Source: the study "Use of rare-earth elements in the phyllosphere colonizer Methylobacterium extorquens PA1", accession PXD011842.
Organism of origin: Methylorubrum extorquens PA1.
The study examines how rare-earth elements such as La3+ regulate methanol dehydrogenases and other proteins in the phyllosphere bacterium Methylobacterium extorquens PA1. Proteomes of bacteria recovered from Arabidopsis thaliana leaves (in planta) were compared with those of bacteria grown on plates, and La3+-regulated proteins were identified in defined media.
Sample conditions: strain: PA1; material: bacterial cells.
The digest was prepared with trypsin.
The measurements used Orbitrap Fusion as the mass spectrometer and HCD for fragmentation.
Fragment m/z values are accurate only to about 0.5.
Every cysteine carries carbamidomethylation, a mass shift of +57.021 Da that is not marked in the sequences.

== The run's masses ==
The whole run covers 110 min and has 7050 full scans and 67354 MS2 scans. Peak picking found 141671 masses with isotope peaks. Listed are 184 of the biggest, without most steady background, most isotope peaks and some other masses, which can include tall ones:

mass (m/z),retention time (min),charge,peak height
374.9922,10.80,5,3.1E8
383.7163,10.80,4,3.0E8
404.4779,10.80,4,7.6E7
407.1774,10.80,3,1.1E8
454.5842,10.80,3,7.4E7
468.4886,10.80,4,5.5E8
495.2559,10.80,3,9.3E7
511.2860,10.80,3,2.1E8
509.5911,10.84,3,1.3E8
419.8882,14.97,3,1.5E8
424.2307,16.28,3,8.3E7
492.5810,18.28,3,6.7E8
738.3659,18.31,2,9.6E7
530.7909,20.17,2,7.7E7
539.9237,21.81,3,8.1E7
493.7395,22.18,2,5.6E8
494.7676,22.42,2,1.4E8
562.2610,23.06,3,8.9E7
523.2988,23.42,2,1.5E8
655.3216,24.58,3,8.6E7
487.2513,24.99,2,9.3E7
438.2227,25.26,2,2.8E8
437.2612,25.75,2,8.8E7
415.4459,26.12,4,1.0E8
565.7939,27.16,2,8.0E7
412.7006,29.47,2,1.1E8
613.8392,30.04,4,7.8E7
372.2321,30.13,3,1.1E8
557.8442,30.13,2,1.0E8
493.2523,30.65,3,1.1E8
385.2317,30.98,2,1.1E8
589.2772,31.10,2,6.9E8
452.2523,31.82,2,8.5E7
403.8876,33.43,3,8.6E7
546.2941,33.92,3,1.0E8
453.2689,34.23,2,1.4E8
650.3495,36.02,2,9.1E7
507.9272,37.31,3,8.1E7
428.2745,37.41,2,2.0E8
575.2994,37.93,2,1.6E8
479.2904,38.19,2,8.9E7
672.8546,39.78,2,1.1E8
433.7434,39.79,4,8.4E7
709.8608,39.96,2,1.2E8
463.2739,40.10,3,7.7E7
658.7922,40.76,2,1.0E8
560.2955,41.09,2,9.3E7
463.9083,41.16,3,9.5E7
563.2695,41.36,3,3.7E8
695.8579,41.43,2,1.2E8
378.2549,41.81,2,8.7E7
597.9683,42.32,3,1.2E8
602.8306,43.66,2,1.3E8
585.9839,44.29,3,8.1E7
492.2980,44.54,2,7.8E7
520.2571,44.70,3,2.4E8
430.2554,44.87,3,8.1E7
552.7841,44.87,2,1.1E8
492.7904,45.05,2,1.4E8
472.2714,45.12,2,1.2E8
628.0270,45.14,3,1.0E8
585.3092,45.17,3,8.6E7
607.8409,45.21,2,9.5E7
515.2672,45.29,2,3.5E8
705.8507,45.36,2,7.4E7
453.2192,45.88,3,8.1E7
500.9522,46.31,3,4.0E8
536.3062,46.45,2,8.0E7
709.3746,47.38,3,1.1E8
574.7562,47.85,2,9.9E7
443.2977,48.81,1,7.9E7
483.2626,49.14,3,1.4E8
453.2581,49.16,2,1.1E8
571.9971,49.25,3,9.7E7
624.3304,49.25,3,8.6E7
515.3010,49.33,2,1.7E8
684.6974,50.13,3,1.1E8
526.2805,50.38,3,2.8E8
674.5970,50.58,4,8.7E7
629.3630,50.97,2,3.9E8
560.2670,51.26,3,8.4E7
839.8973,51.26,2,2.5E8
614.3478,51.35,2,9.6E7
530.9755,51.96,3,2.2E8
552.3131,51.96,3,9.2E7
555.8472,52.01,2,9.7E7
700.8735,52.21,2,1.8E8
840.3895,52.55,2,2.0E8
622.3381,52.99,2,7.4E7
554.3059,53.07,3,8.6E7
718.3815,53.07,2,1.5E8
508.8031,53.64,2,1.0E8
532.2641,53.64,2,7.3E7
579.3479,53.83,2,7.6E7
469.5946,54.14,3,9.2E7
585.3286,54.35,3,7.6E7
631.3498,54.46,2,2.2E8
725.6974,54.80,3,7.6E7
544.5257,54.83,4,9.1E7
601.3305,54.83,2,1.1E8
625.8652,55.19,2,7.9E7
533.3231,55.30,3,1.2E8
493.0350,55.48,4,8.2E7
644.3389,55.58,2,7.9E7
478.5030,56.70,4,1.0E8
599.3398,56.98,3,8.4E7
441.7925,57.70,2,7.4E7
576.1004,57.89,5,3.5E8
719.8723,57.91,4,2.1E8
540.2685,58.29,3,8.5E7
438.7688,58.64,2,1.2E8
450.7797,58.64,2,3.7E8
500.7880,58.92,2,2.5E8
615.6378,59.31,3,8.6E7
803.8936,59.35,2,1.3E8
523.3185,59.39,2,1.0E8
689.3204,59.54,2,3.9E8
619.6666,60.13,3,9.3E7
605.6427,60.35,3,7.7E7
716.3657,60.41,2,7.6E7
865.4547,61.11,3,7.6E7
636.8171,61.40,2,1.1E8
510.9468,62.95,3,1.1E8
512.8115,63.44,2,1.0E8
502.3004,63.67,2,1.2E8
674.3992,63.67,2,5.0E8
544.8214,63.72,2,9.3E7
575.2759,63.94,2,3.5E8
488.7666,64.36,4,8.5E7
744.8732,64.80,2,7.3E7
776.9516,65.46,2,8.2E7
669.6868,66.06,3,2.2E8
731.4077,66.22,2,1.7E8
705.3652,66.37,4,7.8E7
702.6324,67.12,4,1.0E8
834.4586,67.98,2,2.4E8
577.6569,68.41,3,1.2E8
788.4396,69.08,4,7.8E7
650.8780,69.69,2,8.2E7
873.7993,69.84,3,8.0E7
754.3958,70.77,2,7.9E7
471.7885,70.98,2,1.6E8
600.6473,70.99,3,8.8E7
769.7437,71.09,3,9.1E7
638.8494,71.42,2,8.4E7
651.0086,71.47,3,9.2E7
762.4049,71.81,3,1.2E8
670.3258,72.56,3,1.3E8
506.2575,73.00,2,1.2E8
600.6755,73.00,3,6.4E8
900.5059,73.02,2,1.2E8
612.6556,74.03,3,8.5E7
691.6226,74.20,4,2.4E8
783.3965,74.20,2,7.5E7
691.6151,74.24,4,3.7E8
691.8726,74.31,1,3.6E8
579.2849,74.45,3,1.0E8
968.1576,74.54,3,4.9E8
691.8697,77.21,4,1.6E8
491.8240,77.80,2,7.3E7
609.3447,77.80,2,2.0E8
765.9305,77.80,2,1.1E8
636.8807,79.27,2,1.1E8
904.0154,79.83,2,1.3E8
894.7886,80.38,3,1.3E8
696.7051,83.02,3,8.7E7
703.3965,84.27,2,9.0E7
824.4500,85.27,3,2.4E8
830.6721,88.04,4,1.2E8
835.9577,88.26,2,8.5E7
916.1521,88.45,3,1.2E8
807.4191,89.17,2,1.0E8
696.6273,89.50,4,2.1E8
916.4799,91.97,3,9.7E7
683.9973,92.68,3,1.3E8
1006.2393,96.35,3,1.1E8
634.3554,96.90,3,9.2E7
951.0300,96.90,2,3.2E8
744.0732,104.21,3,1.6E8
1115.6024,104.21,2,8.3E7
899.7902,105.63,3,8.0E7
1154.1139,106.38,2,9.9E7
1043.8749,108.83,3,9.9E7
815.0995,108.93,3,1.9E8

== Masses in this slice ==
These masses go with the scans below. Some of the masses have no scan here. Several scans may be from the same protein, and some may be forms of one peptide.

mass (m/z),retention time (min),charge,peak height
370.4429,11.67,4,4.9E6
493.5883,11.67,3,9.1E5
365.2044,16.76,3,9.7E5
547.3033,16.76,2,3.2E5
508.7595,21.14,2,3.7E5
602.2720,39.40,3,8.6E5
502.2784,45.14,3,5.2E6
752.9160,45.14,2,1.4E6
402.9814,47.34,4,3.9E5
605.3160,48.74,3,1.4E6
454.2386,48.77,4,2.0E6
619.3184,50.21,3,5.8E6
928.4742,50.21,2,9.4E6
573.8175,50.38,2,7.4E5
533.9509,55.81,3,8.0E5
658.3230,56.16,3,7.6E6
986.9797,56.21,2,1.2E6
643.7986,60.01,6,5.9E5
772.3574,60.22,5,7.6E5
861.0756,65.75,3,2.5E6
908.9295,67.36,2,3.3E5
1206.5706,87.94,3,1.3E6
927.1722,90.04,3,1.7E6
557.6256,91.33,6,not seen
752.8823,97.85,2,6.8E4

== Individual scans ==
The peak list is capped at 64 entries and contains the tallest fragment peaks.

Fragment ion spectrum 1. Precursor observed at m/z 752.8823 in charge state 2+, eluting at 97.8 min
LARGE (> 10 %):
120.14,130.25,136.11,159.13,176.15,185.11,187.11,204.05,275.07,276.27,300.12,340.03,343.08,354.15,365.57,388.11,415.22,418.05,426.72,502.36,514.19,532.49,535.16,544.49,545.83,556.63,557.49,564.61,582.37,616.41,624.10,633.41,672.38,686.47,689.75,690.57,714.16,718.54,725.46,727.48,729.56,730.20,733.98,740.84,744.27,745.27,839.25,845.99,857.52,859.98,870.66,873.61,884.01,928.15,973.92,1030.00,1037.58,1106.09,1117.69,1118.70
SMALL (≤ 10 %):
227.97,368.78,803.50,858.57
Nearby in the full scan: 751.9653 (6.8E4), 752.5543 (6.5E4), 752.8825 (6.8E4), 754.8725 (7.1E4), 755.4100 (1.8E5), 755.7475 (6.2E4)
Ranking:
#1 [+43.0058]-CAIFLLQPGADTR, very likely, 90%
Protein: Homospermidine synthase (BK022_15140, A0A1S1P7Z3, Methylorubrum extorquens)
Fragment annotation: 120.14 is imm. F, 176.15 is a1, 204.05 is b1, 275.07 is b2, 388.11 is b3, 535.16 is b4, 616.41 is y6, 857.52 is y8, 858.57 is y8 13C, 1117.69 is y10

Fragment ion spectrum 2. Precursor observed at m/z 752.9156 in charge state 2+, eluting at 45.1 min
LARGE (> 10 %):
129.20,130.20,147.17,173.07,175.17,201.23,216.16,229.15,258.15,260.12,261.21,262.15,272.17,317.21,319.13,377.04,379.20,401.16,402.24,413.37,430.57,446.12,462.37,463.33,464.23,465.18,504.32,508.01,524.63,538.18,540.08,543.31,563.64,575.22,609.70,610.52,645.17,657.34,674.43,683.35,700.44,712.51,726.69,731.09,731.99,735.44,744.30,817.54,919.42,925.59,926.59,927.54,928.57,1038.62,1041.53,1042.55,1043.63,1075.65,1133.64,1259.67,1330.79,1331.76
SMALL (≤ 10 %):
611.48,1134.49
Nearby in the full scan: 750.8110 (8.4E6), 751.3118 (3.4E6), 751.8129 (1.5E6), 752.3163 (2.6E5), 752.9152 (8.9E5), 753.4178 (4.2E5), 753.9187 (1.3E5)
Ranking:
#1 TNYALRENILAAR, near certain, 99%
Protein: Homospermidine synthase (BK022_15140, A0A1S1P7Z3, Methylorubrum extorquens)
Fragment annotation: 175.17 is y1, 216.16 is b2, 229.15 is y2-NH3, 317.21 is y3, 379.20 is b3, 543.31 is y5, 744.30 is precursor-H2O++, 925.59 is y8-NH3, 926.59 is y8-NH3 13C, 1038.62 is y9-NH3, 1075.65 is b9, 1259.67 is b11, 1330.79 is b12, 1331.76 is b12 13C

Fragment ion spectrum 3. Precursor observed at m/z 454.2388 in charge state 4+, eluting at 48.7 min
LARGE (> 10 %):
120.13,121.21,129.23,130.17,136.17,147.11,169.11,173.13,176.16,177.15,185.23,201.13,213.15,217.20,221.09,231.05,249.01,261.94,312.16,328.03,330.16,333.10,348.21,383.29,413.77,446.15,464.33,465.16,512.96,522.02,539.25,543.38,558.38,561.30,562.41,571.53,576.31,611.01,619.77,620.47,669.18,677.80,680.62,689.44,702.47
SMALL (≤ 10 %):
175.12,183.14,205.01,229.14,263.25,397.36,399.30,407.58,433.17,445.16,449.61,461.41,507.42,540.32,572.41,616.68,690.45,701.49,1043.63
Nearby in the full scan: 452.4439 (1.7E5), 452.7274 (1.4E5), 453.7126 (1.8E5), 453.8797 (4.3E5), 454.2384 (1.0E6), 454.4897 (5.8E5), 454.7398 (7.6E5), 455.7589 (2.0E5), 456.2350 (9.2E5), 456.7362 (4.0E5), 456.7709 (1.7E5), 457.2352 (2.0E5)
Ranking:
#1 FTVIDPVDTHKDLADK, near certain, 99%
Protein: Homospermidine synthase (BK022_15140, A0A1S1P7Z3, Methylorubrum extorquens)
Fragment annotation: 120.13 is imm. F, 129.23 is y1-H2O, 147.11 is y1, 221.09 is a2, 231.05 is b2-H2O or b4++, 249.01 is b2, 261.94 is y2, 330.16 is b3-H2O, 333.10 is y3, 348.21 is b3, 413.77 is y11+++ or y7++, 446.15 is y4, 449.61 is precursor-H2O++++, 461.41 is b4, 464.33 is y8++, 522.02 is y9++, 558.38 is b5-H2O, 561.30 is y5, 571.53 is y10++, 576.31 is b5, 619.77 is y11++, 677.80 is y12++, 689.44 is y6, 690.45 is y6 13C

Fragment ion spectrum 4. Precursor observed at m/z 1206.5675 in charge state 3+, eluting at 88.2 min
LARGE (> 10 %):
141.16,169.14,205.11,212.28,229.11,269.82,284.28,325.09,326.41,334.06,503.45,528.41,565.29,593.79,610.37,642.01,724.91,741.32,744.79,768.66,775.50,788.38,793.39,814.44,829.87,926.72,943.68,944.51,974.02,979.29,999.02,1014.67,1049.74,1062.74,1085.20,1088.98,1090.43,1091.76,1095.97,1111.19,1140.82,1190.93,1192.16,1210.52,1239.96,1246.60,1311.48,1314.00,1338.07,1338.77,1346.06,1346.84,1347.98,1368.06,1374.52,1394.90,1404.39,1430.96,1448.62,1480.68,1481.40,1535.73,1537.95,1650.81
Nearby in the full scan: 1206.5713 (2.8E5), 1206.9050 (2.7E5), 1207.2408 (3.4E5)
Ranking: no confident match

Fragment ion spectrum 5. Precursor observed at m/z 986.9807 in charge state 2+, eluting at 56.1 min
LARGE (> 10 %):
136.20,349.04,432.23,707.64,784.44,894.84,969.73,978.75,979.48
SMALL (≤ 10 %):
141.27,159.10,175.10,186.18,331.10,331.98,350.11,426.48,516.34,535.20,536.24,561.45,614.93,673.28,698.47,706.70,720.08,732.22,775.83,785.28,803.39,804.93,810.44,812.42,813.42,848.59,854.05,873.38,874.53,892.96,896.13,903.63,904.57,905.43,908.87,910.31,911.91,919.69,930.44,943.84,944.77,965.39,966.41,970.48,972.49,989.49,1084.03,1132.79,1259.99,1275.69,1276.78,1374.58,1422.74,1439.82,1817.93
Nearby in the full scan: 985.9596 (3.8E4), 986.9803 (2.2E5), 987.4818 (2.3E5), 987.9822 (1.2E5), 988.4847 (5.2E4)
Ranking:
#1 NAYWYGSQLSIEETRR, near certain, 99%
Protein: Homospermidine synthase (BK022_15140, A0A1S1P7Z3, Methylorubrum extorquens)
Fragment annotation: 136.20 is imm. Y, 159.10 is imm. W, 175.10 is y1, 186.18 is b2, 349.04 is b3, 350.11 is b3 13C, 432.23 is y3, 535.20 is b4, 561.45 is y4, 673.28 is y5-NH3, 698.47 is b5, 720.08 is y12++, 803.39 is y6, 873.38 is y7-NH3, 874.53 is y7-NH3 13C, 894.84 is y14++, 970.48 is b8, 1275.69 is y11

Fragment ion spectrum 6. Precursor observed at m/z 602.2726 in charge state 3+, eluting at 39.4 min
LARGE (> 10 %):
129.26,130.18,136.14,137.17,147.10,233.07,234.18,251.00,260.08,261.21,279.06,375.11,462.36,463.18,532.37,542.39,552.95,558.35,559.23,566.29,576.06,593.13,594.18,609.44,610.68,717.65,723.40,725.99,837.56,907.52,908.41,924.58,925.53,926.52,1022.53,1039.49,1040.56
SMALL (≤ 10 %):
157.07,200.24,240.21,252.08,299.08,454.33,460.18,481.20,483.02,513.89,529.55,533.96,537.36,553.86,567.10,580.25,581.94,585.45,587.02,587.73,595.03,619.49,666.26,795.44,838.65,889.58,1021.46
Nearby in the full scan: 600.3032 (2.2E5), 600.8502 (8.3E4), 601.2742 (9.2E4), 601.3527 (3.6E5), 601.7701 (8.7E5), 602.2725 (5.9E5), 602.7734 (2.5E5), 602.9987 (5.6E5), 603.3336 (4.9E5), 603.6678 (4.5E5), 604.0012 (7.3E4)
Ranking: no peptide assigned

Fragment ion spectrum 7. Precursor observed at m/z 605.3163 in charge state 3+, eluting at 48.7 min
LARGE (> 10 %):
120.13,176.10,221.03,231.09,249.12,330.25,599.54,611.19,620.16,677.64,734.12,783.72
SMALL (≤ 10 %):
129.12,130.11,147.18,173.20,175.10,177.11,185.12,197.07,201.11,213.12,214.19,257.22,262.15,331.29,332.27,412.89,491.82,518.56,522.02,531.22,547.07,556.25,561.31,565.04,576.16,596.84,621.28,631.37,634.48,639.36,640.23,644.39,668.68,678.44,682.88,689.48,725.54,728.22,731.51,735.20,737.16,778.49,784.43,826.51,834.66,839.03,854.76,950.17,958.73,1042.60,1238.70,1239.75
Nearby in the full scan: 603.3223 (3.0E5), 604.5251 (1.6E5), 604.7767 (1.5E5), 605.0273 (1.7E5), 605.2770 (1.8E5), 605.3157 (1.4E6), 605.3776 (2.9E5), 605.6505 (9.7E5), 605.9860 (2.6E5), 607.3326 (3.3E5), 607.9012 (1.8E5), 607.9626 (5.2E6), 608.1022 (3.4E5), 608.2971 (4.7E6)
The same neutral mass as scan 3, in a different charge state and at about the same time. Shared peaks include scan 3's b5, y1, y2, y5, y6, y9++, y11++ and y12++.
Ranking:
#1 FTVIDPVDTHKDLADK, near certain, 99%
Protein: Homospermidine synthase (BK022_15140, A0A1S1P7Z3, Methylorubrum extorquens)
Fragment annotation: 120.13 is imm. F, 129.12 is y1-H2O, 147.18 is y1, 221.03 is a2, 231.09 is b2-H2O, 249.12 is b2, 262.15 is y2, 330.25 is b3-H2O, 522.02 is y9++, 561.31 is y5, 576.16 is b5, 599.54 is precursor-H2O+++, 611.19 is y11-H2O++ or y11-NH3++, 620.16 is y11++, 677.64 is y12++, 689.48 is y6, 734.12 is y13++, 783.72 is y14++, 826.51 is y7, 1042.60 is y9, 1238.70 is y11

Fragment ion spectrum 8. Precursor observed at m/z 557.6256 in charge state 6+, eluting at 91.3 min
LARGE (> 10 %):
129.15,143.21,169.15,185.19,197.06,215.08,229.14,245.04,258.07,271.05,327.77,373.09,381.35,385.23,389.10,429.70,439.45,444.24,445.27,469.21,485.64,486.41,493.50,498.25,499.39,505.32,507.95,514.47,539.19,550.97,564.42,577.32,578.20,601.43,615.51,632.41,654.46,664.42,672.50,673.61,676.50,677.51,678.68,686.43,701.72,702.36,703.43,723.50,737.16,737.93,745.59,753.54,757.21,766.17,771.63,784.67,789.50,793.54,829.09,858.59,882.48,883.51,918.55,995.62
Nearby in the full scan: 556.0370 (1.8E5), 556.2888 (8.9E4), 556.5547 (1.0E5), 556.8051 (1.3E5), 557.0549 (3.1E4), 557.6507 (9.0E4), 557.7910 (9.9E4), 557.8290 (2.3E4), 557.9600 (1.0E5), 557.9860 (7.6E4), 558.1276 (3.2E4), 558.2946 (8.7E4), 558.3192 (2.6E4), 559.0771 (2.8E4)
Ranking:
#1 VQEHQHILDENEIVDGIDELGVLLYGHKK, near certain, 99%
Protein: Homospermidine synthase (BK022_15140, A0A1S1P7Z3, Methylorubrum extorquens)
Fragment annotation: 469.21 is y4, 493.50 is b8++, 507.95 is y9++, 550.97 is b9++, 632.41 is y5, 672.50 is b11++, 686.43 is y12++, 737.16 is b12++, 745.59 is y6, 771.63 is y14++, 793.54 is b13++, 829.09 is y15++, 858.59 is y7

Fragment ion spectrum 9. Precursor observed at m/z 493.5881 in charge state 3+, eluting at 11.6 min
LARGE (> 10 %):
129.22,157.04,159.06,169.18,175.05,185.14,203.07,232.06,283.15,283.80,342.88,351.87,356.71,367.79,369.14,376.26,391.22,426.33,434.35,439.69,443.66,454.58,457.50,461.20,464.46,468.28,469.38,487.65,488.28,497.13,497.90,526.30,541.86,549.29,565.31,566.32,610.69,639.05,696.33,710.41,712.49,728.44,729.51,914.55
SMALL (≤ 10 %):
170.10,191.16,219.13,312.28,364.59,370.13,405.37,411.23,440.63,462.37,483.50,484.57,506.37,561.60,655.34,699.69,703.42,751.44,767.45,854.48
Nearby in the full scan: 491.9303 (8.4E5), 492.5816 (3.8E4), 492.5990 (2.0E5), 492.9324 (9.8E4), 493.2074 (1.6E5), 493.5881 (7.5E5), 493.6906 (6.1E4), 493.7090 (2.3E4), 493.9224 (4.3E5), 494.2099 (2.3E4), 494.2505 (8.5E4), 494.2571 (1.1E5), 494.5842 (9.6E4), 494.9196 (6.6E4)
Ranking:
#1 SDGPKKDWPVHGR, near certain, 99%
Protein: Homospermidine synthase (BK022_15140, A0A1S1P7Z3, Methylorubrum extorquens)
Fragment annotation: 159.06 is imm. W, 175.05 is y1 or a2, 185.14 is y3++ or b2-H2O, 203.07 is b2, 232.06 is y2 or a3, 283.15 is y5++, 364.59 is b7++, 369.14 is y3, 370.13 is y3 13C, 376.26 is y6++, 426.33 is y11+++, 468.28 is y4, 469.38 is y4 13C, 487.65 is precursor-H2O+++, 506.37 is b9++, 565.31 is y5, 566.32 is y5 13C, 610.69 is y10++, 639.05 is y11++, 696.33 is y12++, 728.44 is b7, 729.51 is b7 13C, 751.44 is y6, 914.55 is b8

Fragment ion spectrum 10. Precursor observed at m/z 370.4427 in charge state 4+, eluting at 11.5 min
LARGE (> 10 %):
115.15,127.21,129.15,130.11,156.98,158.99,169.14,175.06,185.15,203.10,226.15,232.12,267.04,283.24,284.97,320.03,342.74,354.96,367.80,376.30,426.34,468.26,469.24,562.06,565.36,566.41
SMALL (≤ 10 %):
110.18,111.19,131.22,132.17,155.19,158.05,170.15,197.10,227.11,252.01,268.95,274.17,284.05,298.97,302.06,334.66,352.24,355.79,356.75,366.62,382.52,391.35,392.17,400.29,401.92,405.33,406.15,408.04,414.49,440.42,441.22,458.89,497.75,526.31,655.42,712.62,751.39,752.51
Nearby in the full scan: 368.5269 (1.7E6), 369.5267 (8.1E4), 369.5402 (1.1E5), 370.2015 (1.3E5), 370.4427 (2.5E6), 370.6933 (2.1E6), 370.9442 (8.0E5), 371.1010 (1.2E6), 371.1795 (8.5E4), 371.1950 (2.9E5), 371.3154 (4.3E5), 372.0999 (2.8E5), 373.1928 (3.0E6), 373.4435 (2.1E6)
Same neutral mass as scan 9, in a different charge state and at about the same time. Recurring here: that scan's b2, y4, y5, y5++, y6, y6++ and y11+++.
Ranking:
#1 SDGPKKDWPVHGR, near certain, 99%
Protein: Homospermidine synthase (BK022_15140, A0A1S1P7Z3, Methylorubrum extorquens)
Fragment annotation: 110.18 is imm. H, 158.99 is imm. W, 175.06 is y1, 185.15 is y3++ or b2-H2O, 203.10 is b2, 232.12 is y2, 283.24 is y5++, 376.30 is y6++, 426.34 is y11+++, 468.26 is y4, 469.24 is y4 13C, 562.06 is y9++, 565.36 is y5, 566.41 is y5 13C, 751.39 is y6, 752.51 is y6 13C

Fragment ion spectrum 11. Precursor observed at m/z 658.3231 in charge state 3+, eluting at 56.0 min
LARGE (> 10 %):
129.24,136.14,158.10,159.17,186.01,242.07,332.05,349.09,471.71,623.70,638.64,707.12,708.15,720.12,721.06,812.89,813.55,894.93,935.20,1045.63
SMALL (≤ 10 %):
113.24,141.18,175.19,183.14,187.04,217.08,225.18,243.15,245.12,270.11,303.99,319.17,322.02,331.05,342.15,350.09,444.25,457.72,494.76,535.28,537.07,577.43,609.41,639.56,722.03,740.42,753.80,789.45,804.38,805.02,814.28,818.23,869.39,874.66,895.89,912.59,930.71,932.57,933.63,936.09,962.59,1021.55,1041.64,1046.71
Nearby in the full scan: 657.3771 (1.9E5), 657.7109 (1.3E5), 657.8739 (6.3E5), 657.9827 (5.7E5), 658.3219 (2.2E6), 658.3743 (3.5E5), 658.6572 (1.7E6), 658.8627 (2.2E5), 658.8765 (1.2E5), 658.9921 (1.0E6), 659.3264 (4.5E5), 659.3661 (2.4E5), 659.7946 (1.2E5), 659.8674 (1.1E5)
The same neutral mass as scan 5, at another charge and at about the same time. The peaks in common include scan 5's b2, b3, b4, y1, y12++ and y14++.
Ranking:
#1 NAYWYGSQLSIEETRR, near certain, 99%
Protein: Homospermidine synthase (BK022_15140, A0A1S1P7Z3, Methylorubrum extorquens)
Fragment annotation: 136.14 is imm. Y, 158.10 is a2 or y1-NH3, 175.19 is y1, 186.01 is b2, 332.05 is b3-NH3, 349.09 is b3, 350.09 is b3 13C, 535.28 is b4, 638.64 is y11++, 707.12 is b12++, 720.12 is y12++, 804.38 is y13-NH3++ or y13-H2O++, 812.89 is y13++, 894.93 is y14++

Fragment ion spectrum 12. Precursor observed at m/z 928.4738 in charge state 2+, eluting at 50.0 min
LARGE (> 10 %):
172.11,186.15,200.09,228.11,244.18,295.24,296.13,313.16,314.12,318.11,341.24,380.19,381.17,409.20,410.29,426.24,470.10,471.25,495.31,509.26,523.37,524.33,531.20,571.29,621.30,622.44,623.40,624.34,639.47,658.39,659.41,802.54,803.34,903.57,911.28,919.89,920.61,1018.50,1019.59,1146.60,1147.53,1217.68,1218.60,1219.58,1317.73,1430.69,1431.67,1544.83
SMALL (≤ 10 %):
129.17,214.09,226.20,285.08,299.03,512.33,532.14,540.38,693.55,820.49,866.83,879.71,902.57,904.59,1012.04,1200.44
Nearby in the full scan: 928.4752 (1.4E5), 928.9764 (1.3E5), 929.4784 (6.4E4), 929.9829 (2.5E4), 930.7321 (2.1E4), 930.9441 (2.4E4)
Ranking:
#1 QALLNVAQDTGSSTPEPK, near certain, 99%
Protein: Homospermidine synthase (BK022_15140, A0A1S1P7Z3, Methylorubrum extorquens)
Fragment annotation: 129.17 is y1-H2O, 172.11 is a2, 200.09 is b2, 226.20 is y2-H2O, 244.18 is y2, 285.08 is a3, 295.24 is b3-H2O, 296.13 is b3-NH3, 313.16 is b3, 409.20 is b4-NH3, 426.24 is b4, 470.10 is y4, 512.33 is a5, 523.37 is b5-NH3, 524.33 is b5-NH3 13C, 540.38 is b5, 571.29 is y5, 621.30 is b6-H2O, 622.44 is b6-NH3, 623.40 is b6-NH3 13C, 639.47 is b6, 658.39 is y6, 693.55 is b7-NH3, 802.54 is y8, 820.49 is b8-H2O, 903.57 is y9, 904.59 is y9 13C, 919.89 is precursor-H2O++, 1018.50 is y10, 1019.59 is y10 13C, 1146.60 is y11, 1217.68 is y12, 1430.69 is y14

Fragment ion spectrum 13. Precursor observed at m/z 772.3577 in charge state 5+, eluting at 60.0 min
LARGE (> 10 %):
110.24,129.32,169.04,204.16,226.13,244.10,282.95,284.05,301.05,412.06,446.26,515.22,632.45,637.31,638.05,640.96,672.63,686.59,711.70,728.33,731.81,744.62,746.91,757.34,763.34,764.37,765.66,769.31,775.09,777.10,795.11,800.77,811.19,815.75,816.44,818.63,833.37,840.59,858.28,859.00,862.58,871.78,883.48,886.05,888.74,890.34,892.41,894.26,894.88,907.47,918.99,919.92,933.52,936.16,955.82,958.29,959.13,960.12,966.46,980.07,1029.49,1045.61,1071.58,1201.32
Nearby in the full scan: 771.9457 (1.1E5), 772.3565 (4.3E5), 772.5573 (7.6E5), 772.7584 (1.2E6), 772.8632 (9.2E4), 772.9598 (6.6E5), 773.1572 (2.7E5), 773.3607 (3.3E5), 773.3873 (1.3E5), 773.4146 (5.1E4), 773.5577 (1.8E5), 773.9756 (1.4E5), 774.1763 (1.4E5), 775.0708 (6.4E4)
Ranking:
#1 EGNEAVYRPTCHYAYHPANDAVLSLHEMWGNAGK, very likely, 90%
Protein: Homospermidine synthase (BK022_15140, A0A1S1P7Z3, Methylorubrum extorquens)
Fragment annotation: 169.04 is b2-H2O, 204.16 is y2, 301.05 is b3, 446.26 is y5, 515.22 is y9++, 632.45 is y6, 763.34 is y7 or b7, 815.75 is y22+++, 892.41 is y8, 955.82 is y18++, 1029.49 is y9

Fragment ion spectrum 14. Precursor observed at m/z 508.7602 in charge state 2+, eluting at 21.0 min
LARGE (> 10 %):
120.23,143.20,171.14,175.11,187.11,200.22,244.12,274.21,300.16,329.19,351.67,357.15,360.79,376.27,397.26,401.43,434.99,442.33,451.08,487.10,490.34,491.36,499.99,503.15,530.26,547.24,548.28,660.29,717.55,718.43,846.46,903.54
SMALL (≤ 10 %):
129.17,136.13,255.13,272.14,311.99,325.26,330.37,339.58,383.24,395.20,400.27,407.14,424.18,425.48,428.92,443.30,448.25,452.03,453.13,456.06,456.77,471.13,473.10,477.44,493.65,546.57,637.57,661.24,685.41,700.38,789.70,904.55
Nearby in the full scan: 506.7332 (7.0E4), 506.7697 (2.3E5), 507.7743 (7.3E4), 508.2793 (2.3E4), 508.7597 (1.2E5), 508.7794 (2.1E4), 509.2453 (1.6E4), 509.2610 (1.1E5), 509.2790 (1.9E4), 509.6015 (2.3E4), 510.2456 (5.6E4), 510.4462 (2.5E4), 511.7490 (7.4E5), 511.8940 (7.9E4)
Ranking:
#1 LGEGLGNSNR, near certain, 99%
Protein: Exopolyphosphatase (BK022_11300, A0A1S1P5P8, Methylorubrum extorquens)
Fragment annotation: 143.20 is a2, 171.14 is b2, 175.11 is y1, 272.14 is a3 or y2-NH3, 274.21 is y5++, 300.16 is b3, 329.19 is a4, 357.15 is b4, 376.27 is y3, 490.34 is y4, 499.99 is precursor-H2O++, 530.26 is y5-NH3, 547.24 is y5, 548.28 is y5 13C, 660.29 is y6, 661.24 is y6 13C, 717.55 is y7, 718.43 is y7 13C, 846.46 is y8, 903.54 is y9, 904.55 is y9 13C

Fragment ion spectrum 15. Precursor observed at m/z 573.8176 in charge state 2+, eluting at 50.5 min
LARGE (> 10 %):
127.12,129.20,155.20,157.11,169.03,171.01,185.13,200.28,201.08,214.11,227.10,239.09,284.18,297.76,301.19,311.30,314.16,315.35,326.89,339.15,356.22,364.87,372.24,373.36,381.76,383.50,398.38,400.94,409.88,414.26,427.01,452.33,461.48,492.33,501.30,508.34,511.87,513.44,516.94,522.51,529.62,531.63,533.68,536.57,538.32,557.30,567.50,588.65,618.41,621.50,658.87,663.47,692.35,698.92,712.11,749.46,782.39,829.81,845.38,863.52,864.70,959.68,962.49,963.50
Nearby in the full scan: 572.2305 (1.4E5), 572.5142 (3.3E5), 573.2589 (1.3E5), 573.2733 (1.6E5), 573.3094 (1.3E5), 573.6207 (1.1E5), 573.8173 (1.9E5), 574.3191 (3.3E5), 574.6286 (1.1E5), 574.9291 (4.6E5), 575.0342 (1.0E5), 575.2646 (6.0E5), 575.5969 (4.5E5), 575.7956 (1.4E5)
Ranking:
#1 LAVNGAEFVAR, near certain, 99%
Protein: Exopolyphosphatase (BK022_11300, A0A1S1P5P8, Methylorubrum extorquens)
Fragment annotation: 157.11 is a2, 185.13 is b2, 284.18 is b3, 311.30 is y5++, 398.38 is b4, 492.33 is y4, 621.50 is y5, 692.35 is y6, 749.46 is y7, 863.52 is y8, 864.70 is y8 13C, 962.49 is y9, 963.50 is y9 13C

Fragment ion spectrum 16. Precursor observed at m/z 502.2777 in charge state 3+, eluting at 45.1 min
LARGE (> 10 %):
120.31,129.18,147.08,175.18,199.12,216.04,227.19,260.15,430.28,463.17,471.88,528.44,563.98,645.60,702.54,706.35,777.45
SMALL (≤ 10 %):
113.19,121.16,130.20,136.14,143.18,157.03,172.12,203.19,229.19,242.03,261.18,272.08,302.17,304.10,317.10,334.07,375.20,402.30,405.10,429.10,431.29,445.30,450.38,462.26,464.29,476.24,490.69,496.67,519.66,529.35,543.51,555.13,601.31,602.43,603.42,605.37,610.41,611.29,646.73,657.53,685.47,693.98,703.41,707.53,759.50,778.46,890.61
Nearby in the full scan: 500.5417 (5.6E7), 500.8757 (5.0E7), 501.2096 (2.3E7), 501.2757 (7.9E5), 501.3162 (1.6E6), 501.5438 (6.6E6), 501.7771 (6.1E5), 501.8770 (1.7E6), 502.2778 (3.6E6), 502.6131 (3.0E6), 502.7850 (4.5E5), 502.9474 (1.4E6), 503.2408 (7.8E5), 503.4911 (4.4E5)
The same neutral mass as scan 2, at another charge and at about the same time. Shared peaks include scan 2's b2, y1 and y3.
Ranking:
#1 TNYALRENILAAR, near certain, 99%
Protein: Homospermidine synthase (BK022_15140, A0A1S1P7Z3, Methylorubrum extorquens)
Fragment annotation: 136.14 is imm. Y, 175.18 is y1, 199.12 is b2-NH3, 216.04 is b2, 317.10 is y3, 430.28 is y4, 431.29 is y4 13C, 471.88 is y8++, 528.44 is y9++, 563.98 is y10++, 645.60 is y11++, 702.54 is y12++

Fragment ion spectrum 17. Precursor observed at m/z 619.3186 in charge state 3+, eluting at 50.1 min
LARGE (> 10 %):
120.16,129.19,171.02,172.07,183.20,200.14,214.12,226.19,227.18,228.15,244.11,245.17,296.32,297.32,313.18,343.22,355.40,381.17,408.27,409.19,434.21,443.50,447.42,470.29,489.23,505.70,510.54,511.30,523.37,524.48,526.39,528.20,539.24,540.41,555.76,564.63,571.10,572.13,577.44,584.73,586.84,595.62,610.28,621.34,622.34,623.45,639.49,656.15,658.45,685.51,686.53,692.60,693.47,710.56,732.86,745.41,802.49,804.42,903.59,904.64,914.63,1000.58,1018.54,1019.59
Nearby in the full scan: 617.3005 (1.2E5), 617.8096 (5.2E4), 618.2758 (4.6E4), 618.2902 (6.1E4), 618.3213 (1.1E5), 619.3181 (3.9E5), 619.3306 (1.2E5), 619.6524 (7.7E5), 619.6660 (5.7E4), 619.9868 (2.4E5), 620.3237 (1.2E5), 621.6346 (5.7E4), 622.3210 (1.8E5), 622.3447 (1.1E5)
Same neutral mass as scan 12, at another charge and at about the same time. Shared peaks include scan 12's b5, b6, y2, y4, y6, y8, y9 and y10.
Ranking:
#1 QALLNVAQDTGSSTPEPK, near certain, 99%
Protein: Homospermidine synthase (BK022_15140, A0A1S1P7Z3, Methylorubrum extorquens)
Fragment annotation: 129.19 is y1-H2O, 183.20 is b2-NH3, 200.14 is b2, 226.19 is y2-H2O, 227.18 is y2-NH3, 244.11 is y2, 313.18 is b3, 408.27 is b4-H2O, 470.29 is y4, 523.37 is b5-NH3, 528.20 is b10++, 540.41 is b5, 621.34 is b6-H2O, 639.49 is b6, 658.45 is y6, 693.47 is b7-NH3, 710.56 is b7, 745.41 is y7, 802.49 is y8, 903.59 is y9, 904.64 is y9 13C, 1018.54 is y10, 1019.59 is y10 13C

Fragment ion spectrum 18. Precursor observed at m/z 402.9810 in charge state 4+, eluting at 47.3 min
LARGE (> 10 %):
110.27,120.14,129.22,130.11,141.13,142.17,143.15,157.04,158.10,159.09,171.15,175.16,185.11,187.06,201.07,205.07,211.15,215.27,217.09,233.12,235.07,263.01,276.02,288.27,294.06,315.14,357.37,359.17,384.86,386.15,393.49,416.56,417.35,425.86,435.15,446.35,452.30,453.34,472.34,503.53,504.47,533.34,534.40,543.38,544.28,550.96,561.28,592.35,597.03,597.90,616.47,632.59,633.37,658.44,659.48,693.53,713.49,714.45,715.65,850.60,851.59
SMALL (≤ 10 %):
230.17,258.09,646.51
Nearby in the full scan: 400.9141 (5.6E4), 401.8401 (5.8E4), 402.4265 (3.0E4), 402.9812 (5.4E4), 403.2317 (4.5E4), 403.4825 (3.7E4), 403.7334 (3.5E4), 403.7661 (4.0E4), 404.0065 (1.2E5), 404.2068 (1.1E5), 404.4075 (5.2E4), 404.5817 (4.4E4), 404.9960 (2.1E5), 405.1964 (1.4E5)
Ranking: not identified

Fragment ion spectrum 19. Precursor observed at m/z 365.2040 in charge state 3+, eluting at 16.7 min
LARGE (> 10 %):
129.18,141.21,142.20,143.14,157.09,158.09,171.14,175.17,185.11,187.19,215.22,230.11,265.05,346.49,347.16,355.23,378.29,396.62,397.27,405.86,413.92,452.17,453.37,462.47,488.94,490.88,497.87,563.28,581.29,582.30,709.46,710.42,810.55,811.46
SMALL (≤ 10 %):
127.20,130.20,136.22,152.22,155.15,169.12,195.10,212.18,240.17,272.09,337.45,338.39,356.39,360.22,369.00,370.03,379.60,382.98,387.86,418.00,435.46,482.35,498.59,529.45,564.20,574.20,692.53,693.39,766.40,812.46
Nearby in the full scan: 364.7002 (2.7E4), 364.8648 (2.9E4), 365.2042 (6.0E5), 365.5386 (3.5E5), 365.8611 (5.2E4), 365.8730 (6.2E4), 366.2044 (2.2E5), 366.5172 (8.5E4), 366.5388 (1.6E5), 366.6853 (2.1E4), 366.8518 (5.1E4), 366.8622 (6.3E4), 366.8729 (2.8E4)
Ranking:
#1 VALTKENYR, near certain, 99%
Protein: Homospermidine synthase (BK022_15140, A0A1S1P7Z3, Methylorubrum extorquens)
Fragment annotation: 136.22 is imm. Y, 143.14 is a2, 157.09 is y1-H2O, 171.14 is b2, 175.17 is y1, 355.23 is y5++, 405.86 is y6++, 452.17 is y3, 462.47 is y7++, 488.94 is y8-H2O++, 497.87 is y8++, 563.28 is y4-H2O, 581.29 is y4, 582.30 is y4 13C, 709.46 is y5, 810.55 is y6, 811.46 is y6 13C

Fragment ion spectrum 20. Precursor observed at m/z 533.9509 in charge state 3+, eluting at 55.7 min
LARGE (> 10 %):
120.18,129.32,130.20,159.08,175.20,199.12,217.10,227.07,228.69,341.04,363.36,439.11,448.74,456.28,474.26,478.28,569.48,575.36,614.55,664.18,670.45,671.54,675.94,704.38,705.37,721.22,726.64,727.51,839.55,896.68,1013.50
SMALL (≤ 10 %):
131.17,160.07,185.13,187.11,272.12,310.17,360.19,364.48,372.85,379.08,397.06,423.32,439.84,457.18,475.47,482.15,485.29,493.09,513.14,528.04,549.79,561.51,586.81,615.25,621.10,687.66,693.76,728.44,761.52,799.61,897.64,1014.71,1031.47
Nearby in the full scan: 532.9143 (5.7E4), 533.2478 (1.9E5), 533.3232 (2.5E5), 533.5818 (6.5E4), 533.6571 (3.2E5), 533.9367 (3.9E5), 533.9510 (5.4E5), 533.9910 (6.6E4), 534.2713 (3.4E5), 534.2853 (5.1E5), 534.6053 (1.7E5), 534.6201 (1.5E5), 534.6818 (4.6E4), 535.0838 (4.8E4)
Ranking:
#1 KSDFPEPETLPAIR, near certain, 99%
Protein: Uncharacterized protein (BK022_27070, A0A1S1NQN7, Methylorubrum extorquens)
Fragment annotation: 120.18 is imm. F, 175.20 is y1, 199.12 is b2-NH3, 228.69 is y4++, 439.84 is y8-H2O++, 448.74 is y8++, 456.28 is y4, 457.18 is y4 13C, 478.28 is b4, 528.04 is precursor-H2O+++, 569.48 is y5, 575.36 is b5, 670.45 is y6, 671.54 is y6 13C, 704.38 is b6, 705.37 is b6 13C, 799.61 is y7, 896.68 is y8, 897.64 is y8 13C, 1013.50 is b9-H2O, 1031.47 is b9

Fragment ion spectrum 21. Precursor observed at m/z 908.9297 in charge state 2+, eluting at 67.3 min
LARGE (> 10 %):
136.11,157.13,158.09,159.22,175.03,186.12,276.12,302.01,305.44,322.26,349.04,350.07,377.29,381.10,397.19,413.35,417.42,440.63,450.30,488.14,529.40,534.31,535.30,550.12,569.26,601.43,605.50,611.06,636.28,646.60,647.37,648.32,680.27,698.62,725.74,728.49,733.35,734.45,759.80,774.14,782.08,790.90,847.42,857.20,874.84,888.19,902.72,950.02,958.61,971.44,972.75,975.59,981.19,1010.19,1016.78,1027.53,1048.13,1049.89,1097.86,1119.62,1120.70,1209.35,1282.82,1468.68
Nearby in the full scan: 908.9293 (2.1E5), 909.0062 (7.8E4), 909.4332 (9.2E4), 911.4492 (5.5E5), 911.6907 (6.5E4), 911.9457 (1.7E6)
Relative to scan 5, this peptide measures about 156.10 Da lighter. Recurring here: scan 5's b2, b3, b4 and y1. Shifted by that mass: that scan's y3 to 276.12 (y2 here), y6 to 647.37 (y5 here), y11 to 1119.62 (y10 here).
Ranking:
#1 NAYWYGSQLSIEETR, near certain, 99%
Protein: Homospermidine synthase (BK022_15140, A0A1S1P7Z3, Methylorubrum extorquens)
Fragment annotation: 136.11 is imm. Y, 157.13 is y1-H2O, 158.09 is a2 or y1-NH3, 159.22 is imm. W, 175.03 is y1, 186.12 is b2, 276.12 is y2, 349.04 is b3, 534.31 is y4, 535.30 is b4, 647.37 is y5, 680.27 is b5-H2O, 734.45 is y6, 847.42 is y7, 975.59 is y8, 1119.62 is y10, 1120.70 is y10 13C, 1282.82 is y11, 1468.68 is y12

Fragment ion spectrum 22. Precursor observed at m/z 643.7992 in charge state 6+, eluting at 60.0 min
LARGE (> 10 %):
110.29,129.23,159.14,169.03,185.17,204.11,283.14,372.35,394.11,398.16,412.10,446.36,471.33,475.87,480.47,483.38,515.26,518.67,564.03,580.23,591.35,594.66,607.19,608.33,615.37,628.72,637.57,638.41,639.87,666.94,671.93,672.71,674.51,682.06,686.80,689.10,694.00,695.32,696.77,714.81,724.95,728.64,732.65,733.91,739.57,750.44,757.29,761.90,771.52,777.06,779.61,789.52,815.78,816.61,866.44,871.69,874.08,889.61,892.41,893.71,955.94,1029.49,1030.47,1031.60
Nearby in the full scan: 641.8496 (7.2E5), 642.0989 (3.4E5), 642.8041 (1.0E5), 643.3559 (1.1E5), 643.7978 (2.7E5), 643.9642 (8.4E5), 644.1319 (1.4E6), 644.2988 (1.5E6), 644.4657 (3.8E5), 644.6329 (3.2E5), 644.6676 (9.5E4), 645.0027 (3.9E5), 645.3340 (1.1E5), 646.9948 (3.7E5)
The same neutral mass as scan 13, in a different charge state and at about the same time. Shared peaks include that scan's y2, y5, y8, y9, y9++, y18++ and y22+++.
Ranking:
#1 EGNEAVYRPTCHYAYHPANDAVLSLHEMWGNAGK, very likely, 90%
Protein: Homospermidine synthase (BK022_15140, A0A1S1P7Z3, Methylorubrum extorquens)
Fragment annotation: 110.29 is imm. H, 159.14 is imm. W, 204.11 is y2, 283.14 is b3-H2O, 412.10 is b4-H2O, 446.36 is y5, 515.26 is y9++, 615.37 is y11++ or y6-NH3, 637.57 is y18+++, 671.93 is y12++, 789.52 is b13++, 815.78 is y22+++, 871.69 is y16++, 892.41 is y8, 955.94 is y18++, 1029.49 is y9, 1030.47 is y9 13C

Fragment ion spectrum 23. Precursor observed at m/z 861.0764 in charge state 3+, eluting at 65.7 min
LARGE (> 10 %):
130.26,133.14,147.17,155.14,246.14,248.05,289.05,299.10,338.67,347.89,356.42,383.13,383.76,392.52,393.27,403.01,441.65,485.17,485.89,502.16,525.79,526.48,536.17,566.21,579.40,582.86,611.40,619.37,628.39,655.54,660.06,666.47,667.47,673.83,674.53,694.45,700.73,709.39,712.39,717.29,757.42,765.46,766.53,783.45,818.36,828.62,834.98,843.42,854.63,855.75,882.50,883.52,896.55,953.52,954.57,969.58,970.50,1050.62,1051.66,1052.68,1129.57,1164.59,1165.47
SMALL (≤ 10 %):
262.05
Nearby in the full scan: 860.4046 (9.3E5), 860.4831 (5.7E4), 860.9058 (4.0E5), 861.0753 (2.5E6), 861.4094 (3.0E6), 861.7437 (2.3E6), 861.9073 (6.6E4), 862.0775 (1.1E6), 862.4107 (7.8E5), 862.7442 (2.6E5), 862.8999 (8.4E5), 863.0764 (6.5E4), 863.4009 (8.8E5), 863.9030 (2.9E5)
Ranking:
#1 RAAPGGTTAVSCCGANPGMVSWFVK, near certain, 99%
Protein: Homospermidine synthase (BK022_15140, A0A1S1P7Z3, Methylorubrum extorquens)
Fragment annotation: 147.17 is y1, 246.14 is y2, 299.10 is b3, 392.52 is b9++, 393.27 is y3, 441.65 is b10++, 525.79 is y9++, 579.40 is y4, 582.86 is y10++, 611.40 is b7, 666.47 is y5, 667.47 is y5 13C, 673.83 is b14++, 694.45 is b8-H2O, 709.39 is b15++, 712.39 is b8, 757.42 is b16-H2O++, 765.46 is y6, 783.45 is b9, 843.42 is b18++, 882.50 is b10, 883.52 is b10 13C, 896.55 is y7, 953.52 is y8, 969.58 is b11, 970.50 is b11 13C, 1050.62 is y9, 1051.66 is y9 13C, 1129.57 is b12, 1164.59 is y10, 1165.47 is y10 13C

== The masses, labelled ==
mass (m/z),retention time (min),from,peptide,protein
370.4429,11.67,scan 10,SDGPKKDWPVHGR,Homospermidine synthase (A0A1S1P7Z3)
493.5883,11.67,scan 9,SDGPKKDWPVHGR,Homospermidine synthase (A0A1S1P7Z3)
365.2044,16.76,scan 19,VALTKENYR,Homospermidine synthase (A0A1S1P7Z3)
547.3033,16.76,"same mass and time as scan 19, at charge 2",VALTKENYR,Homospermidine synthase (A0A1S1P7Z3)
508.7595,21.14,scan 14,LGEGLGNSNR,Exopolyphosphatase (A0A1S1P5P8)
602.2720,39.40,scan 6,unknown,-
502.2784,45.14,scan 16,TNYALRENILAAR,Homospermidine synthase (A0A1S1P7Z3)
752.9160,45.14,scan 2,TNYALRENILAAR,Homospermidine synthase (A0A1S1P7Z3)
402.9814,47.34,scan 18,unknown,-
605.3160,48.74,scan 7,FTVIDPVDTHKDLADK,Homospermidine synthase (A0A1S1P7Z3)
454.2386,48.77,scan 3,FTVIDPVDTHKDLADK,Homospermidine synthase (A0A1S1P7Z3)
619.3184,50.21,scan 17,QALLNVAQDTGSSTPEPK,Homospermidine synthase (A0A1S1P7Z3)
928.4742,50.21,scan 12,QALLNVAQDTGSSTPEPK,Homospermidine synthase (A0A1S1P7Z3)
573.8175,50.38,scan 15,LAVNGAEFVAR,Exopolyphosphatase (A0A1S1P5P8)
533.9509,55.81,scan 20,KSDFPEPETLPAIR,Uncharacterized protein (A0A1S1NQN7)
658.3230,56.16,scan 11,NAYWYGSQLSIEETRR,Homospermidine synthase (A0A1S1P7Z3)
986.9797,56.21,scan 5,NAYWYGSQLSIEETRR,Homospermidine synthase (A0A1S1P7Z3)
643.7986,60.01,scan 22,EGNEAVYRPTCHYAYHPANDAVLSLHEMWGNAGK,Homospermidine synthase (A0A1S1P7Z3)
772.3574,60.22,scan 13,EGNEAVYRPTCHYAYHPANDAVLSLHEMWGNAGK,Homospermidine synthase (A0A1S1P7Z3)
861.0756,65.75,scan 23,RAAPGGTTAVSCCGANPGMVSWFVK,Homospermidine synthase (A0A1S1P7Z3)
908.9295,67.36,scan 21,NAYWYGSQLSIEETR,Homospermidine synthase (A0A1S1P7Z3)
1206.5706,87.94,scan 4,unknown,-
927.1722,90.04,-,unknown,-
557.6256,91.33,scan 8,VQEHQHILDENEIVDGIDELGVLLYGHKK,Homospermidine synthase (A0A1S1P7Z3)
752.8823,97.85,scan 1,[+43.0058]-CAIFLLQPGADTR,Homospermidine synthase (A0A1S1P7Z3)

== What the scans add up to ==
- Scans 1, 2, 3, 5, 7, 8, 9, 10, 11, 12, 13, 16, 17, 19, 21, 22 and 23: 11 peptides of Homospermidine synthase (BK022_15140, A0A1S1P7Z3, Methylorubrum extorquens). These scans cover residues 2-14, 46-61, 69-77, 139-194, 271-283 and 315-393 of its 482 residues.
- Scans 14 and 15: 2 peptides of Exopolyphosphatase (BK022_11300, A0A1S1P5P8, Methylorubrum extorquens). These scans cover residues 85-94 and 132-142 of its 375 residues.